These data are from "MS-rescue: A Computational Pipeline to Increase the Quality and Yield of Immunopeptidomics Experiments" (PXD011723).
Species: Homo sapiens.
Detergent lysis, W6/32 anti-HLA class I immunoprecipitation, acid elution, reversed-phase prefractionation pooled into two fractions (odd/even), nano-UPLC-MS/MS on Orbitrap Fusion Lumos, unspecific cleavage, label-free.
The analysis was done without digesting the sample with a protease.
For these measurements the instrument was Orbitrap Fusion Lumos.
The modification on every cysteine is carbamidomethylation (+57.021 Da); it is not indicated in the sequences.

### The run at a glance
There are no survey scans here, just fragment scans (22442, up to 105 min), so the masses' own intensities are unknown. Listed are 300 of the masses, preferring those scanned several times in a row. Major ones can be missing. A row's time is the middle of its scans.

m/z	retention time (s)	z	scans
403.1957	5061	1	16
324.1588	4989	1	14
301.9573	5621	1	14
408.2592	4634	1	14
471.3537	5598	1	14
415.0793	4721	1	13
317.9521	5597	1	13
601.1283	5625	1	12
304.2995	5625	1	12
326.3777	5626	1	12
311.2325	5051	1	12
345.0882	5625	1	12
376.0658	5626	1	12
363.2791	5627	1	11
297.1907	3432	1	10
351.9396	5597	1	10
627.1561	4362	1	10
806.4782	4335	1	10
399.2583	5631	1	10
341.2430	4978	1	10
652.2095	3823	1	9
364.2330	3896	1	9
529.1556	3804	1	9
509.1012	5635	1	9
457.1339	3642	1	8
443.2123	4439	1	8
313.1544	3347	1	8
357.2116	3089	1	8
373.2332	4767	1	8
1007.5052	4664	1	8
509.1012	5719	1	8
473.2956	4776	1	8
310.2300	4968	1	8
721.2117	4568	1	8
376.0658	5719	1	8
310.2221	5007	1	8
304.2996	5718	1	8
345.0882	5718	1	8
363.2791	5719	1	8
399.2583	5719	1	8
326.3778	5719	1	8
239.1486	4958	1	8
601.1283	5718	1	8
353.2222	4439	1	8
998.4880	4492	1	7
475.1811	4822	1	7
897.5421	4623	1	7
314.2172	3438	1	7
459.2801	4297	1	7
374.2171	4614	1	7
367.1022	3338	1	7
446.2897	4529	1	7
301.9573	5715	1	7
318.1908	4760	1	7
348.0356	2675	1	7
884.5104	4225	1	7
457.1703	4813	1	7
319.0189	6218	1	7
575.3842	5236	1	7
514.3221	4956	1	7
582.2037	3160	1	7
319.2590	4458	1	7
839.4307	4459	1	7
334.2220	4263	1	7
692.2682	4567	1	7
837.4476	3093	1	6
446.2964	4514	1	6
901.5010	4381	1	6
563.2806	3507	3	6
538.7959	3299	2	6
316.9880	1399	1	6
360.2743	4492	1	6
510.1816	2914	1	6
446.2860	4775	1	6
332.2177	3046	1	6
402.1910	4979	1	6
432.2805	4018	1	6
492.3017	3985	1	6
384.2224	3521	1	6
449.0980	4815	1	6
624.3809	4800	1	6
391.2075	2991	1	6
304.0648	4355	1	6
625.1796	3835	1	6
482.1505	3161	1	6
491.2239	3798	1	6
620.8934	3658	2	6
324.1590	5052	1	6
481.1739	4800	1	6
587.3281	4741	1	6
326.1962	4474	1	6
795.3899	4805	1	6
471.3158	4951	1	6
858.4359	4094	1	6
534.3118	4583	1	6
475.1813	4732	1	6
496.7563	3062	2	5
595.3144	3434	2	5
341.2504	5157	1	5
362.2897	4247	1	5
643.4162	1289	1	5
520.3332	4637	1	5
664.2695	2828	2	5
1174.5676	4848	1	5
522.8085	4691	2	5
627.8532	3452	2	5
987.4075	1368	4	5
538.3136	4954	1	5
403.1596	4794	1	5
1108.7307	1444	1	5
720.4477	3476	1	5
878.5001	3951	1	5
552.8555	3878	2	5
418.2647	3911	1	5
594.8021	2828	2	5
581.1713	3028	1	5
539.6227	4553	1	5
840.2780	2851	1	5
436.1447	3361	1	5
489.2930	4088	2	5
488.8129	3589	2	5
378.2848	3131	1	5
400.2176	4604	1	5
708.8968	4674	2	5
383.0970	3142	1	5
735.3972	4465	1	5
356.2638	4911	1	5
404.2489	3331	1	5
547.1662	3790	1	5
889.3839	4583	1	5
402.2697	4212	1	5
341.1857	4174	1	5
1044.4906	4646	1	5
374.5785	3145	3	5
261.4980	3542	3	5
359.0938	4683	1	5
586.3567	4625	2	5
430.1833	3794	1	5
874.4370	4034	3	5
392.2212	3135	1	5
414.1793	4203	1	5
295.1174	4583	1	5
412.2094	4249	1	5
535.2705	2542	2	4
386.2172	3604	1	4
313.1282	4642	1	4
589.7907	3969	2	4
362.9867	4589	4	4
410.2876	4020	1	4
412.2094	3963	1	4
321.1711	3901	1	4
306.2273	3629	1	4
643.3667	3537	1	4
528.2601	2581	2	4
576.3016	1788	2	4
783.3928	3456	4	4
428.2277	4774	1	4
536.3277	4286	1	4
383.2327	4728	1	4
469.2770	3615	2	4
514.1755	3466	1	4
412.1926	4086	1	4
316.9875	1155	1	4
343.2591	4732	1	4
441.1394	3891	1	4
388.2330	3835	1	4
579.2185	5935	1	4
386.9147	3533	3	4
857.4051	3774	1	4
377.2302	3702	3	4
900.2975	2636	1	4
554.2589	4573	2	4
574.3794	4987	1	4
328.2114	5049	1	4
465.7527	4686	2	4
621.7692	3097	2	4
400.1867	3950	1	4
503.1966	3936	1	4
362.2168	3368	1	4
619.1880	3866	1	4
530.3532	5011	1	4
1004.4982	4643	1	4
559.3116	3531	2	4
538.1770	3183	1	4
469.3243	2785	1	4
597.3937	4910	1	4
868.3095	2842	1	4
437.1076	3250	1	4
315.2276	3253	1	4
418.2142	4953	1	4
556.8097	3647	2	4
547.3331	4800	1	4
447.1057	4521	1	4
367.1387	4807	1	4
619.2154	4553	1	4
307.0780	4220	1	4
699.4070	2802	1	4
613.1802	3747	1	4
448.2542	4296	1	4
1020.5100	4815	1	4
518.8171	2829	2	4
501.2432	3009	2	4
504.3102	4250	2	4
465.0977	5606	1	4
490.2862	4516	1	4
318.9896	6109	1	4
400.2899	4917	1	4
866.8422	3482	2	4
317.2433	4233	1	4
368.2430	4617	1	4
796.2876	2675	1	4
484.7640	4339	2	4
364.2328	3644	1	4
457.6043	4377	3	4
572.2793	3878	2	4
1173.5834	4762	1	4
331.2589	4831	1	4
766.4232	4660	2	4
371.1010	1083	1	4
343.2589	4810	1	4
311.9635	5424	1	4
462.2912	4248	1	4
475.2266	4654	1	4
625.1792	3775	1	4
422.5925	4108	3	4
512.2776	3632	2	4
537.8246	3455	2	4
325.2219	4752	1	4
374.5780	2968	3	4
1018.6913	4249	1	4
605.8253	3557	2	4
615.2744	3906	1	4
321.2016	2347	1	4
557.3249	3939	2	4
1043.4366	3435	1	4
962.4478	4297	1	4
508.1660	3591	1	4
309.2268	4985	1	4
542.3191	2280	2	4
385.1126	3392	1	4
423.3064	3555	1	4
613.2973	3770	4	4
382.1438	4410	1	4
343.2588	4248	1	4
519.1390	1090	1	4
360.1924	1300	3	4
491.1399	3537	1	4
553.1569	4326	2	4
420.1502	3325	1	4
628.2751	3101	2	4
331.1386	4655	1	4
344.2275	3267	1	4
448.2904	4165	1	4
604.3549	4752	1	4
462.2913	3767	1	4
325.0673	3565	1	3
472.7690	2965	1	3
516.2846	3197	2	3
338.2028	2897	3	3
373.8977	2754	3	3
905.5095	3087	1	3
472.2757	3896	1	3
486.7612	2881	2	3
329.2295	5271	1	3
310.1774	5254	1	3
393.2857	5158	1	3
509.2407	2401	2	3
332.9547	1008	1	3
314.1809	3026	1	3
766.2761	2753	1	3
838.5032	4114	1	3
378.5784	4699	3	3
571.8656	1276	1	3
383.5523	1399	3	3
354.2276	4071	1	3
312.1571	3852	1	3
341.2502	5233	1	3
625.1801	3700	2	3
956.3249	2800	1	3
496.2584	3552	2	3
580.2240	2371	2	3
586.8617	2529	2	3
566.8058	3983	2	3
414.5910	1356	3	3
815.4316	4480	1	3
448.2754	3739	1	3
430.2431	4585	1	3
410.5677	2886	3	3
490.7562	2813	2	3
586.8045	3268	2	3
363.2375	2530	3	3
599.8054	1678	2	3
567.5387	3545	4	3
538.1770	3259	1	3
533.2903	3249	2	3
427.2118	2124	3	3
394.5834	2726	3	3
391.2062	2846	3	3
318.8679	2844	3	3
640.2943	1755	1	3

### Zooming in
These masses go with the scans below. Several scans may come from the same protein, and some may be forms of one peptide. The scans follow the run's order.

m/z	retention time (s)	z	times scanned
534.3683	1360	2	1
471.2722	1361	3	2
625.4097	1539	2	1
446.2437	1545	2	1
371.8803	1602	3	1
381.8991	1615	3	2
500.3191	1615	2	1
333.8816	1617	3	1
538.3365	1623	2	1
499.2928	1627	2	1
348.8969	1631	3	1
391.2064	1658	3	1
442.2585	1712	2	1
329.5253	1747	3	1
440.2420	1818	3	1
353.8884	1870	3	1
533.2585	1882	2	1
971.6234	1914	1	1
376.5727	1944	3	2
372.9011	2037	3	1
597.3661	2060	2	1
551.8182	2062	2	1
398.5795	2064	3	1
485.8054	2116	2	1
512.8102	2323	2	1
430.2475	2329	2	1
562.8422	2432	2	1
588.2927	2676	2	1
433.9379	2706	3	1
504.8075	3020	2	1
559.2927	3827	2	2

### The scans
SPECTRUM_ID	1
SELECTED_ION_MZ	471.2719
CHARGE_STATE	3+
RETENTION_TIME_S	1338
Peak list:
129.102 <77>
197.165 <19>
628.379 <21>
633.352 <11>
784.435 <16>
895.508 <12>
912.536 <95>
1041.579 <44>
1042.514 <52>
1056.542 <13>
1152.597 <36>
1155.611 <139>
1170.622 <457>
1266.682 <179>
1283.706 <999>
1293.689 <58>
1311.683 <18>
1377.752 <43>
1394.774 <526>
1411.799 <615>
Assignments: y(10) at 1283.706, prec at 1411.799, y(9) at 1170.622, y(10)-NH3 at 1266.682, y(7) at 912.536, y(1)-H2O at 129.102, y(8) at 1041.579, y(5) at 628.379, b(6) at 784.435, y(7)-NH3 at 895.508, b(10)^2 at 633.352
Suggested sequence: KLEEQRPERVK 99%

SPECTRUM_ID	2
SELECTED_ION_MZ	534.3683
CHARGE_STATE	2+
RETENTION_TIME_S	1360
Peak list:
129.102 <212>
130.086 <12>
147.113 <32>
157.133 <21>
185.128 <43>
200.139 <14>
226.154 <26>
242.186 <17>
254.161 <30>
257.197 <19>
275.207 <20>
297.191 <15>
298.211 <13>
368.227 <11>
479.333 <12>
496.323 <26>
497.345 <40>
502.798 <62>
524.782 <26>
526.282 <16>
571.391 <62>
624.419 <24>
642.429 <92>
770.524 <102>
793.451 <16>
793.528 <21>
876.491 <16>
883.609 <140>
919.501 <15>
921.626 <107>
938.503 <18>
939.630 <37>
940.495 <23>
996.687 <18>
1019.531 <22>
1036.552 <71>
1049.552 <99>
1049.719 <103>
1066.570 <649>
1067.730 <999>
Assignments: prec at 1067.730, y(1)-H2O at 129.102, y(8) at 883.609, b(9) at 921.626, y(7) at 770.524, y(6) at 642.429, y(5) at 571.391, b(2) at 185.128, b(5) at 497.345, y(1) at 147.113, b(8) at 793.528, a(2) at 157.133, y(2) at 275.207, y(2)-H2O at 257.197, y(9) at 996.687, internal-KAP at 297.191, b(3) at 298.211, y(1)-NH3 at 130.086, b(5)-H2O at 479.333, internal-KAPA at 368.227
Suggested sequence: ALLKAPAKKK 99%

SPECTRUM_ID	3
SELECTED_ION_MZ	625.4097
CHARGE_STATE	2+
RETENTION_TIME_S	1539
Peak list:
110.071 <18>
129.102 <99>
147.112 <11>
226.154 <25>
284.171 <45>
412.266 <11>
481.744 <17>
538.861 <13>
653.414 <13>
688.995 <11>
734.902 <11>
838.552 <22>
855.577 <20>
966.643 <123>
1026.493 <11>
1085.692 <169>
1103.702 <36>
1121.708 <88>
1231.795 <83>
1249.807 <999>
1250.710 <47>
Assignments: prec at 1249.807, b(9)-H2O at 1085.692, b(8) at 966.643, y(1)-H2O at 129.102, y(9) at 1121.708, y(2) at 284.171, b(9) at 1103.702, b(7) at 838.552, Imm-H at 110.071, y(3) at 412.266, y(1) at 147.112
Suggested sequence: KVLRELVKHK 90%

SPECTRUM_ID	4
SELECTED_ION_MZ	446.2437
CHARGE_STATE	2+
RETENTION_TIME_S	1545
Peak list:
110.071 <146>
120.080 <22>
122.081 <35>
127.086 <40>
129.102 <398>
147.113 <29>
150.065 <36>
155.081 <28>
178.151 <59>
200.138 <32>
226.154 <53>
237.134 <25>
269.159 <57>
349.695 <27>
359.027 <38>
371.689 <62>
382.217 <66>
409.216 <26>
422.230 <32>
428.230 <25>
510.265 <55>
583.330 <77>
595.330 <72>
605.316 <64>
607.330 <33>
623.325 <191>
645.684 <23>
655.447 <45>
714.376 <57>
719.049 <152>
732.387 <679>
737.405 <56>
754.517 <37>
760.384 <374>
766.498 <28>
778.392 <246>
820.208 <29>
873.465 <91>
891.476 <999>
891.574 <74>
Assignments: prec at 891.476, a(8) at 732.387, b(8) at 760.384, b(7) at 623.325, Imm-H at 110.071, a(7) at 595.330, b(4) at 382.217, b(7)-H2O at 605.316, b(8)-H2O^2 at 371.689, y(2) at 269.159, y(7) at 737.405, y(5) at 510.265, a(2) at 127.086, b(2) at 155.081, y(8)-NH3^2 at 409.216
Suggested sequence: GPARPGSHL 80%

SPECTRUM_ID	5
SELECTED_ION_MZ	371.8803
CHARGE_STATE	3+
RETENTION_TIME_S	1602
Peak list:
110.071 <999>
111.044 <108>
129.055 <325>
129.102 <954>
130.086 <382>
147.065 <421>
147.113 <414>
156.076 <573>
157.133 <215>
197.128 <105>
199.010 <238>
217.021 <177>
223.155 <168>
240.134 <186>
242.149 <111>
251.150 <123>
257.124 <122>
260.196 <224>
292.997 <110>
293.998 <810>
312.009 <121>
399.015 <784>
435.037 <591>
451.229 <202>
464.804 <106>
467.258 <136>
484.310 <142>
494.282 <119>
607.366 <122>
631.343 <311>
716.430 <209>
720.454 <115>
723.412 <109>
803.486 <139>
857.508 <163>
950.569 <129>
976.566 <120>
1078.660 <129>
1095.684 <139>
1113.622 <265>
Assignments: Imm-H at 110.071, y(1) at 156.076, b(5) at 631.343, prec at 1113.622, a(2) at 223.155, b(7) at 857.508, b(2) at 251.150, y(2) at 257.124, y(8) at 976.566, b(4) at 494.282, y(4)^2 at 242.149
Suggested sequence: HLSRHILTH 99%

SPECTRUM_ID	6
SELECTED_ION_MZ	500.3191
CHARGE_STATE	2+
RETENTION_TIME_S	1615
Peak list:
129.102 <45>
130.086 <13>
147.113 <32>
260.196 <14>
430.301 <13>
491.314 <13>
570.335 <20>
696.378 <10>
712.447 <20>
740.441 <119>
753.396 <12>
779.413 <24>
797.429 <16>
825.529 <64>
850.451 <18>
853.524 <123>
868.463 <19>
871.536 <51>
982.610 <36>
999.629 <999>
Assignments: prec at 999.629, b(8) at 853.524, b(7) at 740.441, a(8) at 825.529, y(8) at 871.536, y(1)-H2O at 129.102, y(1) at 147.113, b(5) at 570.335, a(7) at 712.447, y(2) at 260.196, y(4) at 430.301, y(1)-NH3 at 130.086, prec-H2O^2 at 491.314
Suggested sequence: KLRGDVAIK 95%

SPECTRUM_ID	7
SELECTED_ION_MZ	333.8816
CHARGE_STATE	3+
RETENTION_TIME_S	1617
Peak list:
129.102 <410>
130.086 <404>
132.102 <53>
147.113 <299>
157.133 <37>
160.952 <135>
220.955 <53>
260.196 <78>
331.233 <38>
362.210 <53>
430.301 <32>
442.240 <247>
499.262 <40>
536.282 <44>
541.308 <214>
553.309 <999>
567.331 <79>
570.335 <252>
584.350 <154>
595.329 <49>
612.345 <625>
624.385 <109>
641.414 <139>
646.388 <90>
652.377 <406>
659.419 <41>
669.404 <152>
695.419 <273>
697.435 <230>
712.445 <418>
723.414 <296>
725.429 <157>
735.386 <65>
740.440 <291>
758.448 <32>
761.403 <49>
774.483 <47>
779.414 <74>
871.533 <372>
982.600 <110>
Same neutral mass as scan 6, at another charge and at about the same time. Recurring here: scan 6's b(5), b(7), y(1), y(2), y(4) and y(8).
Assignments: b(5)-NH3 at 553.309, a(7) at 712.445, y(1)-H2O at 129.102, b(6)-NH3 at 652.377, y(1)-NH3 at 130.086, y(8) at 871.533, y(1) at 147.113, b(7)-NH3 at 723.414, b(7) at 740.440, b(5) at 570.335, internal-LRGD at 442.240, b(6) at 669.404, y(2) at 260.196, b(7)-NH3^2 at 362.210, y(3) at 331.233, y(4) at 430.301, y(7) at 758.448
Suggested sequence: KLRGDVAIK 99%

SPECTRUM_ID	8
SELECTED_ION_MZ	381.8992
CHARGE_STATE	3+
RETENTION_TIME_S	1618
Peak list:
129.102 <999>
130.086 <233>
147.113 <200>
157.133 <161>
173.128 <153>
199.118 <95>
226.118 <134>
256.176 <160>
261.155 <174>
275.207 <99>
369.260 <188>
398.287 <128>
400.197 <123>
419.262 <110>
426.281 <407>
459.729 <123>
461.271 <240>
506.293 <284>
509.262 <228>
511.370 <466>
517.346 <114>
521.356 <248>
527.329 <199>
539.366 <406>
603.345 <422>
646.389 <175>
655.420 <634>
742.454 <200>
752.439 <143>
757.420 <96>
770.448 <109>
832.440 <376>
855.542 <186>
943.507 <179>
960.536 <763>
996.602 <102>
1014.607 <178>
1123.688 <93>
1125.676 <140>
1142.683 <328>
Assignments: y(1)-H2O at 129.102, y(4) at 461.271, y(1)-NH3 at 130.086, a(7) at 742.454, y(1) at 147.113, b(4) at 527.329, y(2) at 261.155, b(7)-H2O at 752.439, b(3) at 398.287, b(7) at 770.448
Suggested sequence: RLKEGVSINK 90%

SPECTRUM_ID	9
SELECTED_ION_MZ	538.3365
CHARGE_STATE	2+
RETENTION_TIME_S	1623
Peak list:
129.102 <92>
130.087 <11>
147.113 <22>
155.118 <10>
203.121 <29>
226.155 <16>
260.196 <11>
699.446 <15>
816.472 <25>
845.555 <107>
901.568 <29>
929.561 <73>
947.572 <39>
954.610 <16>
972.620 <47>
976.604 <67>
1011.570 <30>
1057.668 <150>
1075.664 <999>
Assignments: prec at 1075.664, y(7) at 845.555, y(1)-H2O at 129.102, b(8) at 929.561, y(8) at 976.604, a(8) at 901.568, a(2) at 203.121, b(7) at 816.472, y(1) at 147.113, y(1)-NH3 at 130.087, y(2) at 260.196
Suggested sequence: VMSKRTILK 99%

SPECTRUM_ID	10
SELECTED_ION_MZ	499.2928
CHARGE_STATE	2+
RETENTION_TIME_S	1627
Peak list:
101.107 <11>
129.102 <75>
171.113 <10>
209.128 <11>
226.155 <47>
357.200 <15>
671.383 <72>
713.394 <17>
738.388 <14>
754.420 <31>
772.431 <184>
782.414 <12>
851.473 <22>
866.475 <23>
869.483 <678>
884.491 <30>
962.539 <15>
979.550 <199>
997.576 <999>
Assignments: prec at 997.576, y(9) at 869.483, y(8) at 772.431, y(7) at 671.383, b(2) at 226.155, y(8)-H2O at 754.420, y(9)-H2O at 851.473, a(1) at 101.107, b(2)-NH3 at 209.128
Suggested sequence: KPTGARPSAL 90%

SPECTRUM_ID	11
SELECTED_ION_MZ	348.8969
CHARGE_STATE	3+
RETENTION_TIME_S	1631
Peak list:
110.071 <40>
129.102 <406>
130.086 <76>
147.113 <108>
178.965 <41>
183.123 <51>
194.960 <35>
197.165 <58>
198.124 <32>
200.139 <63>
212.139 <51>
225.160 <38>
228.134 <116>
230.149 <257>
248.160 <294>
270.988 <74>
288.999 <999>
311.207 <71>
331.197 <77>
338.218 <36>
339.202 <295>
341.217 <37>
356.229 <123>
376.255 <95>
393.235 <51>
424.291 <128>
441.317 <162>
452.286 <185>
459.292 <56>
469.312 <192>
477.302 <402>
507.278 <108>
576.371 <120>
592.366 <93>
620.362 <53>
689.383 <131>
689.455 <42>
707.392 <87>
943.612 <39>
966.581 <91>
Assignments: y(1)-H2O at 129.102, y(4) at 477.302, b(3)-NH3 at 339.202, y(2) at 248.160, y(2)-H2O at 230.149, b(4) at 469.312, b(4)-NH3 at 452.286, a(4) at 441.317, b(3) at 356.229, y(5) at 576.371, internal-LN at 228.134, y(1) at 147.113, y(3) at 376.255, internal-TKT at 331.197, y(1)-NH3 at 130.086, internal-LN-CO at 200.139, y(4)-H2O at 459.292, y(6) at 689.455, b(2)-NH3 at 225.160, internal-LNL at 341.217, b(3)-H2O at 338.218
Suggested sequence: KLNLVTKTK 99%

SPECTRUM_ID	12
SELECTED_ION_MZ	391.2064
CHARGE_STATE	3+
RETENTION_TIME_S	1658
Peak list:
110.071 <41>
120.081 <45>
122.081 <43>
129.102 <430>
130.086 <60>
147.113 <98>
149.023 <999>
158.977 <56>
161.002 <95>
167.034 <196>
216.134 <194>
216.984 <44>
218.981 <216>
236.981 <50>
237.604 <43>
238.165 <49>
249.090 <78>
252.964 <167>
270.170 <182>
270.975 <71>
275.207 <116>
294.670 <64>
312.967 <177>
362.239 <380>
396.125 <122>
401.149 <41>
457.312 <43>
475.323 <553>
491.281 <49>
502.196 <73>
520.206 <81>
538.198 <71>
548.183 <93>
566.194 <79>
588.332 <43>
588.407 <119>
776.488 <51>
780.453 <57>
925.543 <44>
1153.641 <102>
Assignments: none made
Suggested sequence: unknown

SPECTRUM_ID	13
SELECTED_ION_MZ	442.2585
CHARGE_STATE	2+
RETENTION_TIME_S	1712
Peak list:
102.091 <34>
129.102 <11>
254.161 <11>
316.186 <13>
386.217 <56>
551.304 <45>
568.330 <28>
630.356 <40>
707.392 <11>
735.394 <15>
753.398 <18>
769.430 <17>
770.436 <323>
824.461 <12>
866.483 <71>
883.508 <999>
Assignments: none made
Suggested sequence: no reliable match

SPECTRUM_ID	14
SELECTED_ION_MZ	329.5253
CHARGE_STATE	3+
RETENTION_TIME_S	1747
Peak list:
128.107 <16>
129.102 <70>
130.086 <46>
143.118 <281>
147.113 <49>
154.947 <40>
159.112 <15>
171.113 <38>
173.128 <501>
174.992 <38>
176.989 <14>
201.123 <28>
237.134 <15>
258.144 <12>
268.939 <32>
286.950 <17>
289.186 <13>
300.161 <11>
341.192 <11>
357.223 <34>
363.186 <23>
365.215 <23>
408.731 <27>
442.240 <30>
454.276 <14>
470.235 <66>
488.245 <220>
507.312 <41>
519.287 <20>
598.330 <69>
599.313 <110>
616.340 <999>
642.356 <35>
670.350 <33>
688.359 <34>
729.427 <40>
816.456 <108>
Assignments: y(5) at 616.340, internal-SL-CO at 173.128, a(2) at 143.118, y(5)-NH3 at 599.313, y(7) at 816.456, y(1)-H2O at 129.102, y(5)-H2O at 598.330, internal-PRSE at 470.235, y(1) at 147.113, y(1)-NH3 at 130.086, y(6) at 729.427, b(2) at 171.113, internal-SL at 201.123, y(7)^2 at 408.731, y(3) at 363.186, y(6)^2 at 365.215, y(4) at 519.287, internal-SLPR at 454.276, b(3) at 258.144, y(5)-NH3^2 at 300.161, internal-PRS at 341.192
Suggested sequence: AVSLPRSEK 99%

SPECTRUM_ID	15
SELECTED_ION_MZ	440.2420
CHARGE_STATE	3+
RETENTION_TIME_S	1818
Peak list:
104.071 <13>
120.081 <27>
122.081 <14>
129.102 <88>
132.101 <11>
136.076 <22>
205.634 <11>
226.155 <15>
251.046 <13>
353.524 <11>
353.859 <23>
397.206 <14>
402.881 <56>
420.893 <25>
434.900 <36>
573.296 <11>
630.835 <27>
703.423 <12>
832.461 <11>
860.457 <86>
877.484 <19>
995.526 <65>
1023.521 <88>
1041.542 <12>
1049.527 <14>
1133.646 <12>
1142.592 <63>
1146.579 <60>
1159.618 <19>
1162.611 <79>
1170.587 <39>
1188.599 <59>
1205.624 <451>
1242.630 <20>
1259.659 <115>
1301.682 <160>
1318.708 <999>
Assignments: prec at 1318.708, b(8)-NH3 at 1023.521, b(7)-NH3 at 860.457, y(9) at 1162.611, b(9)-NH3 at 1170.587, Imm-F at 120.081, Imm-Y at 136.076, b(7) at 877.484, y(9)-NH3^2 at 573.296, y(1) at 132.101, b(3)^2 at 205.634
Suggested sequence: RPRSSHRYFL 90%

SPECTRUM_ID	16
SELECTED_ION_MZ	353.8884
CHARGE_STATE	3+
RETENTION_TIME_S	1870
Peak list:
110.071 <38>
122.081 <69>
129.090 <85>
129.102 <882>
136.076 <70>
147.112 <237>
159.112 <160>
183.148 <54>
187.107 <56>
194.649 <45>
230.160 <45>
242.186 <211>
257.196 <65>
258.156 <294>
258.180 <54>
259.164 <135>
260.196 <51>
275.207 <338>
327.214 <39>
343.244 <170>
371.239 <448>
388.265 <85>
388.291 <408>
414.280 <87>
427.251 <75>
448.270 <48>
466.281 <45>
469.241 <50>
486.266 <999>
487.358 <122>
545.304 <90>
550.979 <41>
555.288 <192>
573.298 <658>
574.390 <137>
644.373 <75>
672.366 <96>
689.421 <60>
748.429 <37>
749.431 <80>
Assignments: b(4) at 486.266, y(1)-H2O at 129.102, b(5) at 573.298, b(3) at 371.239, y(3) at 388.291, y(2) at 275.207, b(2) at 258.156, y(1) at 147.112, internal-LK at 242.186, b(5)-H2O at 555.288, a(3) at 343.244, internal-SV-CO at 159.112, y(5) at 574.390, y(4) at 487.358, b(6) at 672.366, a(5) at 545.304, a(6) at 644.373, y(2)-H2O at 257.196, y(6) at 689.421, internal-SV at 187.107, y(2)-NH3 at 258.180, b(4)-NH3 at 469.241, b(8)-H2O^2 at 448.270, y(3)^2 at 194.649, a(2) at 230.160
Suggested sequence: RTLDSVLKK 99%

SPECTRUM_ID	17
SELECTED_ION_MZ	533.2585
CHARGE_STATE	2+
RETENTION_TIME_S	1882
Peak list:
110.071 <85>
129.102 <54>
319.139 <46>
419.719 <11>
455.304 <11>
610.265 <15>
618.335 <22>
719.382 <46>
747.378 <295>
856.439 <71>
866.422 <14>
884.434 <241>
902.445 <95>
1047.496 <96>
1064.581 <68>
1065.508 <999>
Assignments: prec at 1065.508, b(7) at 747.378, b(8) at 884.434, Imm-H at 110.071, a(8) at 856.439, y(2) at 319.139, a(7) at 719.382, b(6) at 618.335, b(8)-H2O at 866.422
Suggested sequence: RIYAGGEHY 90%

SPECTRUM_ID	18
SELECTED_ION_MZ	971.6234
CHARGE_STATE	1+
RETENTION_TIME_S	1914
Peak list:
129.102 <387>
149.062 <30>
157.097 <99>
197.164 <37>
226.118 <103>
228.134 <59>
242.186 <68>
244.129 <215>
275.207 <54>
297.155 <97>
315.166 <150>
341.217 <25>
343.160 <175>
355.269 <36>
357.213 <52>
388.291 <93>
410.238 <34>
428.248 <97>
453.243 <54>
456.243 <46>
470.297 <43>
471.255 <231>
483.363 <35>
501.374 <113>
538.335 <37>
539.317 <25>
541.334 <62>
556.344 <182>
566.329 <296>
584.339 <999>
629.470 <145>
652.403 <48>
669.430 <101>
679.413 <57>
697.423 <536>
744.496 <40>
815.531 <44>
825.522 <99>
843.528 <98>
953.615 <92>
Assignments: b(6) at 584.339, b(7) at 697.423, a(2) at 129.102, b(6)-H2O at 566.329, b(5) at 471.255, internal-DK at 244.129, a(6) at 556.344, b(4) at 343.160, a(4) at 315.166, y(5) at 629.470, y(4) at 501.374, a(7) at 669.430, b(2) at 157.097, b(8) at 825.522, internal-ADKI at 428.248, y(3) at 388.291, prec-H2O at 953.615, internal-KI at 242.186, b(3) at 228.134, b(7)-H2O at 679.413, b(5)-H2O at 453.243, y(2) at 275.207, internal-DKI at 357.213, y(7) at 815.531, internal-DKIL at 470.297, y(6) at 744.496, internal-KIL at 355.269, y(4)-H2O at 483.363
Suggested sequence: GVADKILKK 99%

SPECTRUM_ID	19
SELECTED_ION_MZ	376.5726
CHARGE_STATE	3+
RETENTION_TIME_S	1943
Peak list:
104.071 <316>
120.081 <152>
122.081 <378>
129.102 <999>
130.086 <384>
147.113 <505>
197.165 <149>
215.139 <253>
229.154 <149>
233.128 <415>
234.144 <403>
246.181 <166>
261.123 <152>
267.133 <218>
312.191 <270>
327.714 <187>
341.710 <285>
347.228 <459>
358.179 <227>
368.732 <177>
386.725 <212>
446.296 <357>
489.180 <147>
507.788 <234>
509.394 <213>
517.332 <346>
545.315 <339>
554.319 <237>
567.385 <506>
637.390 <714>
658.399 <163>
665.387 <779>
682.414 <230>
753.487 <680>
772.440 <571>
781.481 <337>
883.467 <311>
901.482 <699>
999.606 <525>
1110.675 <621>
Assignments: y(1)-H2O at 129.102, b(5)-NH3 at 665.387, a(6) at 753.487, y(8) at 999.606, y(1) at 147.113, y(3) at 347.228, y(2) at 234.144, y(1)-NH3 at 130.086, y(4) at 446.296, b(6) at 781.481, b(5)^2 at 341.710, y(4)-NH3^2 at 215.139, internal-LRFH at 554.319, b(5) at 682.414, Imm-F at 120.081
Suggested sequence: KLRFHVLSK 95%

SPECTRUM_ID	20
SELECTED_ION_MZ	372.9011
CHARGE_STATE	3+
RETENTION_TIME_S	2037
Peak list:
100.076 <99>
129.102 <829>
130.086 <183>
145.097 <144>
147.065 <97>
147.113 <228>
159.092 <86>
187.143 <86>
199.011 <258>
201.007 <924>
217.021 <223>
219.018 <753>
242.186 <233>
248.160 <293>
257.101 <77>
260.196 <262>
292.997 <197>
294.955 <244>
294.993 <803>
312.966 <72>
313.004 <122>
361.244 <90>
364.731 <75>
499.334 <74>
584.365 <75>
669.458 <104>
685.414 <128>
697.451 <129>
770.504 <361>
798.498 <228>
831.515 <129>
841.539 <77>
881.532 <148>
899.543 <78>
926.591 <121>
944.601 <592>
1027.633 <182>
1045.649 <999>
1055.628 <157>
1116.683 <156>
Assignments: y(8) at 1045.649, y(1)-H2O at 129.102, y(7) at 944.601, y(2) at 248.160, y(1) at 147.113, y(1)-NH3 at 130.086, y(8)-H2O at 1027.633, prec at 1116.683, a(2) at 145.097, y(6) at 831.515, y(7)-H2O at 926.591, y(3) at 361.244, Imm-W at 159.092, internal-IRKW at 584.365, internal-TIRK at 499.334
Suggested sequence: ATIRKWLTK 98%

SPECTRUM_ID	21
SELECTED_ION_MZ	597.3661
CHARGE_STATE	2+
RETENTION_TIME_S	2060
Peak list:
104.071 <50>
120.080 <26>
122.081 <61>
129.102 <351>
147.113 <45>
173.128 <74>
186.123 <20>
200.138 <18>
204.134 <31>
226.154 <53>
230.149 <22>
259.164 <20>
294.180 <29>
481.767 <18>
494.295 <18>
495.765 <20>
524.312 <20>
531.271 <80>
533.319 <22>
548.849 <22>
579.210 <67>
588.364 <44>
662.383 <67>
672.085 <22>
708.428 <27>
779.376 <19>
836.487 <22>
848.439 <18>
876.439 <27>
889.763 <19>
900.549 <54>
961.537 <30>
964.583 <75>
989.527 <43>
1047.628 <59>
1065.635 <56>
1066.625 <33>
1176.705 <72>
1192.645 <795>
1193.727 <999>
Assignments: prec at 1193.727, y(1)-H2O at 129.102, y(8) at 964.583, b(9) at 1047.628, y(9) at 1065.635, b(8) at 900.549, y(1) at 147.113, prec-H2O^2 at 588.364, y(2) at 294.180, y(6) at 708.428, Imm-F at 120.080, b(2) at 230.149, y(9)^2 at 533.319, y(7) at 836.487, b(9)^2 at 524.312, y(4) at 494.295
Suggested sequence: KTKQTISLFK 90%
Likely co-fragmented peptide: RMKDPTFLGK, 2+, precursor 596.83. Ions: y(2) at 204.134, b(4) at 531.271, y(6) at 662.383, b(7) at 876.439, b(8) at 989.527

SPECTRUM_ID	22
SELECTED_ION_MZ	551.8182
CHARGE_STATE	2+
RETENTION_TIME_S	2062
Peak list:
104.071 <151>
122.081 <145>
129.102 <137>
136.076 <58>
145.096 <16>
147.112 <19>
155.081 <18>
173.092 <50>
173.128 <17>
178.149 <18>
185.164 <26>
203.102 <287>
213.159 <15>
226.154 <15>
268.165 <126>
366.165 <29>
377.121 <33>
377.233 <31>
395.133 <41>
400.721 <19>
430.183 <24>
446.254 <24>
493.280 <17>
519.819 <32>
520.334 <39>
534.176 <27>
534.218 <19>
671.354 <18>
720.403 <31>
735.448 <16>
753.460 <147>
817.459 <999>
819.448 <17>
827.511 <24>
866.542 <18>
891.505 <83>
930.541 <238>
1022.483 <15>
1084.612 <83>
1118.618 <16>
Assignments: y(7) at 817.459, y(8) at 930.541, y(7)-CH4SO at 753.460, y(1)-H2O at 129.102, b(3)-H2O at 268.165, b(2) at 173.092, prec-CH4SO^2 at 519.819, y(6) at 720.403, y(7)-NH3^2 at 400.721, y(1) at 147.112, y(8)-CH4SO at 866.542, internal-PNIM(+15.99)KA at 671.354, b(2)-H2O at 155.081, y(4) at 493.280, a(2) at 145.096
Suggested sequence: ATLPNIM(+15.99)KAK 99%

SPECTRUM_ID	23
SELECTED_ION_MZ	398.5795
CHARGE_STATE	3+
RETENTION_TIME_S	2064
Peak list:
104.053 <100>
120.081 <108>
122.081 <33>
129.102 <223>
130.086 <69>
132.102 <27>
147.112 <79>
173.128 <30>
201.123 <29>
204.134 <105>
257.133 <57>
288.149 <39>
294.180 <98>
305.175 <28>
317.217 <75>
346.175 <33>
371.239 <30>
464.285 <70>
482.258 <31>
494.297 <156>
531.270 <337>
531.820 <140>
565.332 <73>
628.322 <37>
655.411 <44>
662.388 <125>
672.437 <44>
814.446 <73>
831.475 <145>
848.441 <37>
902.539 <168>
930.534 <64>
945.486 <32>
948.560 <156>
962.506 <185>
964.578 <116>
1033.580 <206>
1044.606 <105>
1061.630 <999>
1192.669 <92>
Same neutral mass as scan 21, in a different charge state and at about the same time. The peaks in common include scan 21's y(1), y(2), y(4) and y(8).
Assignments: y(1)-H2O at 129.102, y(4) at 494.297, y(8) at 964.578, Imm-F at 120.081, y(3)^2 at 204.134, y(2) at 294.180, y(1) at 147.112, y(1)-NH3 at 130.086
Suggested sequence: KTKQTISLFK 99%
Likely co-fragmented peptide: RMKDPTFLGK, 3+, precursor 398.22. Ions: b(2) at 288.149, y(3) at 317.217, y(4) at 464.285, b(4) at 531.270, y(5) at 565.332, b(5) at 628.322, y(6) at 662.388

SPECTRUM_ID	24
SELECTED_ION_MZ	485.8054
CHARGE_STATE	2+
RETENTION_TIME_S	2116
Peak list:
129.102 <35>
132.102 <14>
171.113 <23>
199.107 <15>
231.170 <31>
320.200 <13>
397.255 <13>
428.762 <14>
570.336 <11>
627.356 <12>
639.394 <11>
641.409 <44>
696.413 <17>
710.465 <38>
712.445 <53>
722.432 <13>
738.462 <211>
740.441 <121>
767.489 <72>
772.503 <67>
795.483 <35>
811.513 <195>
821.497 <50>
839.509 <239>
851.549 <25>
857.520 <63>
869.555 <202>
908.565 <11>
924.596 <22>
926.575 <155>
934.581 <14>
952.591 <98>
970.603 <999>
Assignments: prec at 970.603, b(8) at 839.509, y(8) at 869.555, a(8) at 811.513, b(7) at 740.441, y(7) at 772.503, a(7) at 712.445, b(8)-H2O at 821.497, y(2) at 231.170, y(8)-H2O at 851.549, a(2) at 171.113, b(2) at 199.107, y(1) at 132.102, b(7)-H2O at 722.432, b(6) at 627.356, b(5) at 570.336, internal-PSRKGL at 639.394
Suggested sequence: TPSRKGLVL 99%

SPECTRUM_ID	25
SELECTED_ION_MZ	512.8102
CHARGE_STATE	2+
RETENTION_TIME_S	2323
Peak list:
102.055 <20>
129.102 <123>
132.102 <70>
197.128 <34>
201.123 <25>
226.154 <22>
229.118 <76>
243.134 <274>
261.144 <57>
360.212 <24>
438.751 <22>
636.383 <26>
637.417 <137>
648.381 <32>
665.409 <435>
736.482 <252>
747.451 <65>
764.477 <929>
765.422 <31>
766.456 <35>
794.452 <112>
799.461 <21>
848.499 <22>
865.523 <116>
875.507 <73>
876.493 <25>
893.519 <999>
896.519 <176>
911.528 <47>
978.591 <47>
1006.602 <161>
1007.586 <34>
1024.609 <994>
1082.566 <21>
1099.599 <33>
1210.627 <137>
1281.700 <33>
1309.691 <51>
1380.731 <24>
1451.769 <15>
Assignments: b(8) at 893.519, prec at 1024.609, b(7) at 764.477, b(6) at 665.409, y(2)-H2O at 243.134, a(7) at 736.482, y(8) at 896.519, a(6) at 637.417, a(8) at 865.523, internal-VE at 229.118, b(8)-H2O at 875.507, y(1) at 132.102, b(7)-NH3 at 747.451, y(2) at 261.144, internal-PV at 197.128, b(6)-NH3 at 648.381, internal-PRSPVV at 636.383, internal-VE-CO at 201.123, b(8)-NH3 at 876.493, y(3) at 360.212, b(8)-NH3^2 at 438.751, b(2) at 226.154, y(7) at 799.461, Imm-E at 102.055
Suggested sequence: KPRSPVVEL 99%

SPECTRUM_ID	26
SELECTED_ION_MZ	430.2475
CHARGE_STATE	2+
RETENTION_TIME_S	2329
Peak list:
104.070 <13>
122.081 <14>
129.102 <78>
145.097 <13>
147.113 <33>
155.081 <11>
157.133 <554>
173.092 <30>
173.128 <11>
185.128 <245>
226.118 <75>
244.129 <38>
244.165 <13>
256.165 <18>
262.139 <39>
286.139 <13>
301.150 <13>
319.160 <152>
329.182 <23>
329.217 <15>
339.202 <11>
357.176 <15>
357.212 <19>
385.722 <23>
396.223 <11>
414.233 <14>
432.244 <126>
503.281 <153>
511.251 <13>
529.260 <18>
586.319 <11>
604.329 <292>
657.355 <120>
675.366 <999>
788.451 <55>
Assignments: y(7) at 675.366, a(2) at 157.133, y(6) at 604.329, b(2) at 185.128, y(5) at 503.281, y(3) at 319.160, y(4) at 432.244, y(7)-H2O at 657.355, y(1)-H2O at 129.102, y(8) at 788.451, y(2) at 262.139, y(2)-H2O at 244.129, y(1) at 147.113, internal-AT at 173.092, y(7)-H2O^2 at 329.182, y(8)-H2O^2 at 385.722, b(4) at 357.212, b(3) at 256.165, a(4) at 329.217, internal-ALGD at 357.176, y(4)-H2O at 414.233, internal-AT-CO at 145.097, internal-LGD at 286.139, y(3)-H2O at 301.150, b(4)-H2O at 339.202, internal-AT-H2O at 155.081, y(6)-H2O at 586.319
Suggested sequence: ALATALGDK 99%

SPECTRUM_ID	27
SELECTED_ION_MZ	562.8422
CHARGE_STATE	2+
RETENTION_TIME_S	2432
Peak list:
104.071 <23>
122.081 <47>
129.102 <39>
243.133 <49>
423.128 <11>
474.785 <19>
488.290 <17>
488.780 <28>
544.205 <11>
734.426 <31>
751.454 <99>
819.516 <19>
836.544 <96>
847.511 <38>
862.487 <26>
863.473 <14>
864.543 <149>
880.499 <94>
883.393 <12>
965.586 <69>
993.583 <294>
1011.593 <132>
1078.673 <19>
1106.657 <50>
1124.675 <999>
Assignments: prec at 1124.675, b(9) at 993.583, b(8) at 864.543, y(9) at 1011.593, b(7) at 751.454, a(8) at 836.544, a(9) at 965.586, y(2)-H2O at 243.133, b(8)-NH3 at 847.511, b(7)-NH3 at 734.426, b(9)-NH3^2 at 488.780, b(9)-H2O^2 at 488.290
Suggested sequence: LPRKGAQLEL 90%

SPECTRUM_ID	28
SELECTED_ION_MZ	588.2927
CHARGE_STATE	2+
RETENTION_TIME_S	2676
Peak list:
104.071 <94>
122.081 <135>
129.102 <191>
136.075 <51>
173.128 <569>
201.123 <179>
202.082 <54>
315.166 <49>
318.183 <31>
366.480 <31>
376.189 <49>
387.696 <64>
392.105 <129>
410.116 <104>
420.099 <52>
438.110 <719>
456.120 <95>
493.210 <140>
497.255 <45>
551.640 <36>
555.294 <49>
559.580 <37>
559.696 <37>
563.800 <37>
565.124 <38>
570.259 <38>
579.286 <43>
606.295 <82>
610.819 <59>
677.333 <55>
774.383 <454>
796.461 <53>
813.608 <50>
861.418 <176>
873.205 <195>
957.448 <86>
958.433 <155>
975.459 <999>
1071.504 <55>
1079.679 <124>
Assignments: none made
Suggested sequence: none found

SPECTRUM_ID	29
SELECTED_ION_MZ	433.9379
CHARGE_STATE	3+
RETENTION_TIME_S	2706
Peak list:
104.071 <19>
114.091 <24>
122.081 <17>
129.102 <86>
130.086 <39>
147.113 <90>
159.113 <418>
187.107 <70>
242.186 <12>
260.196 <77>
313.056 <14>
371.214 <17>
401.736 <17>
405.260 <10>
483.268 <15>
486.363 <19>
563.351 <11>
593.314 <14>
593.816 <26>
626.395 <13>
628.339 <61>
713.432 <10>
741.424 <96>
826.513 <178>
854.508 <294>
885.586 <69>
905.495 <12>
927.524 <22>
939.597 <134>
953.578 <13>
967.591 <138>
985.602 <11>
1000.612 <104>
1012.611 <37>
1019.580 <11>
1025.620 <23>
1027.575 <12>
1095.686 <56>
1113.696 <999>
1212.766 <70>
Assignments: y(9) at 1113.696, a(2) at 159.113, y(8) at 1000.612, y(1) at 147.113, y(1)-H2O at 129.102, y(2) at 260.196, y(10) at 1212.766, b(2) at 187.107, y(7) at 885.586, y(9)-H2O at 1095.686, y(1)-NH3 at 130.086, b(8) at 927.524, y(4) at 486.363, y(2)-H2O at 242.186
Suggested sequence: SVIDRKDLIIK 99%

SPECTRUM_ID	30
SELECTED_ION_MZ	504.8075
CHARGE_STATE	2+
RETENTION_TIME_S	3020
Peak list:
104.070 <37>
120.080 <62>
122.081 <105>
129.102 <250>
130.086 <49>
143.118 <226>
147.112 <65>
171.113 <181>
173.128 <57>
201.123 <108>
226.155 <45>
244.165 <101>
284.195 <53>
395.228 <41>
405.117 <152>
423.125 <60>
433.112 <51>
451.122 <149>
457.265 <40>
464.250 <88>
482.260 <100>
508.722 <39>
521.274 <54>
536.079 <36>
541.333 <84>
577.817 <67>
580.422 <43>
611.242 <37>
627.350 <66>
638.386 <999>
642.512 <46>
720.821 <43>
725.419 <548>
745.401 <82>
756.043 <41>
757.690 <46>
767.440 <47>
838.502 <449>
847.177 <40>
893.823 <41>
Assignments: y(6) at 638.386, y(7) at 725.419, y(8) at 838.502, y(1)-H2O at 129.102, a(2) at 143.118, b(2) at 171.113, internal-IS at 201.123, y(2) at 244.165, y(5) at 541.333, y(1) at 147.112, internal-IS-CO at 173.128, b(3) at 284.195, y(1)-NH3 at 130.086, y(2)-H2O at 226.155, internal-ISPP at 395.228
Suggested sequence: AVISPPTVPK 99%

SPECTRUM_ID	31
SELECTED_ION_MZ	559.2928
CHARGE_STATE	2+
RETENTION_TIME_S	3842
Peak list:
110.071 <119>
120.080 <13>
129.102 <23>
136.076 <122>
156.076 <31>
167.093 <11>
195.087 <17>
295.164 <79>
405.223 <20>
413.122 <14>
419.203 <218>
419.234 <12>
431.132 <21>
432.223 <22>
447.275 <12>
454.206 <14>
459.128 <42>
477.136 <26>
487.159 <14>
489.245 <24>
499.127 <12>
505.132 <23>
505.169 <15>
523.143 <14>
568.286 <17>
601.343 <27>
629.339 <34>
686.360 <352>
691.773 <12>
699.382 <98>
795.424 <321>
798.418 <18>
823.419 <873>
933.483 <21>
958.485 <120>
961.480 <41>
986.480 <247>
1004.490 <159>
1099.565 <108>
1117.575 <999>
Assignments: prec at 1117.575, b(7) at 823.419, b(6) at 686.360, a(7) at 795.424, b(8) at 986.480, b(3) at 419.203, Imm-Y at 136.076, a(8) at 958.485, Imm-H at 110.071, y(6) at 699.382, y(2) at 295.164, y(8) at 961.480, b(5) at 629.339, a(5) at 601.343, y(4) at 489.245, y(3) at 432.223, internal-PLGH at 405.223, internal-PLGHY at 568.286, internal-GH at 195.087, Imm-F at 120.080, internal-GH-CO at 167.093
Suggested sequence: RFDPLGHYL 99%

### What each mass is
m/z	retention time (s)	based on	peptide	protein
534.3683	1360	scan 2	ALLKAPAKKK	C19orf53
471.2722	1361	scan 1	KLEEQRPERVK	TPT1 (or a close relative)
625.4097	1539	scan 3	KVLRELVKHK	RIOK2
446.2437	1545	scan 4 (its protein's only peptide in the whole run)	GPARPGSHL (uncertain)	USP54, if the peptide is right (rests on one peptide)
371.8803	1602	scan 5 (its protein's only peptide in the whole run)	HLSRHILTH	GTF3A (rests on one peptide)
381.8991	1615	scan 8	RLKEGVSINK	KIF14
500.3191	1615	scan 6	KLRGDVAIK	ARFIP2
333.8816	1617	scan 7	KLRGDVAIK	ARFIP2
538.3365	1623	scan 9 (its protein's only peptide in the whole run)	VMSKRTILK	MRPL42 (rests on one peptide)
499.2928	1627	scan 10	KPTGARPSAL	WDR46
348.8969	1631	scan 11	KLNLVTKTK	WDR20
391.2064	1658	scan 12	unassigned	-
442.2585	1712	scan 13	unassigned	-
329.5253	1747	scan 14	AVSLPRSEK	SGSM3
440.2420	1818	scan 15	RPRSSHRYFL	RNASEH2A
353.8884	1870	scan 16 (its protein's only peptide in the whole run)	RTLDSVLKK	MGA (rests on one peptide)
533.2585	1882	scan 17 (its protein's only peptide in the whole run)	RIYAGGEHY	ZNF195 (rests on one peptide)
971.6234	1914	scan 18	GVADKILKK	NMI
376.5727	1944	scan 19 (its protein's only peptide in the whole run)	KLRFHVLSK	AATF (rests on one peptide)
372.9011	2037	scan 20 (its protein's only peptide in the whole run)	ATIRKWLTK	ARIH2 (rests on one peptide)
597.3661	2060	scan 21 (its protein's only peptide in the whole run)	KTKQTISLFK	CBL (rests on one peptide)
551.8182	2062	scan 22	ATLPNIM(+15.99)KAK	ETFB
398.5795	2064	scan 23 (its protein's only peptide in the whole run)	KTKQTISLFK	CBL (rests on one peptide)
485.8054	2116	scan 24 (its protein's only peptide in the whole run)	TPSRKGLVL	SENP3 (rests on one peptide)
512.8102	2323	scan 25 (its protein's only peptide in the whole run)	KPRSPVVEL	GRK2 (rests on one peptide)
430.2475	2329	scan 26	ALATALGDK	LMNB1
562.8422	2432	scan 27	LPRKGAQLEL	AURKAIP1
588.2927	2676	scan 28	unassigned	-
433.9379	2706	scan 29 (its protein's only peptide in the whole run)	SVIDRKDLIIK	SIMC1 (rests on one peptide)
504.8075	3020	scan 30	AVISPPTVPK	POLR1B
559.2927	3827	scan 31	RFDPLGHYL	AMBRA1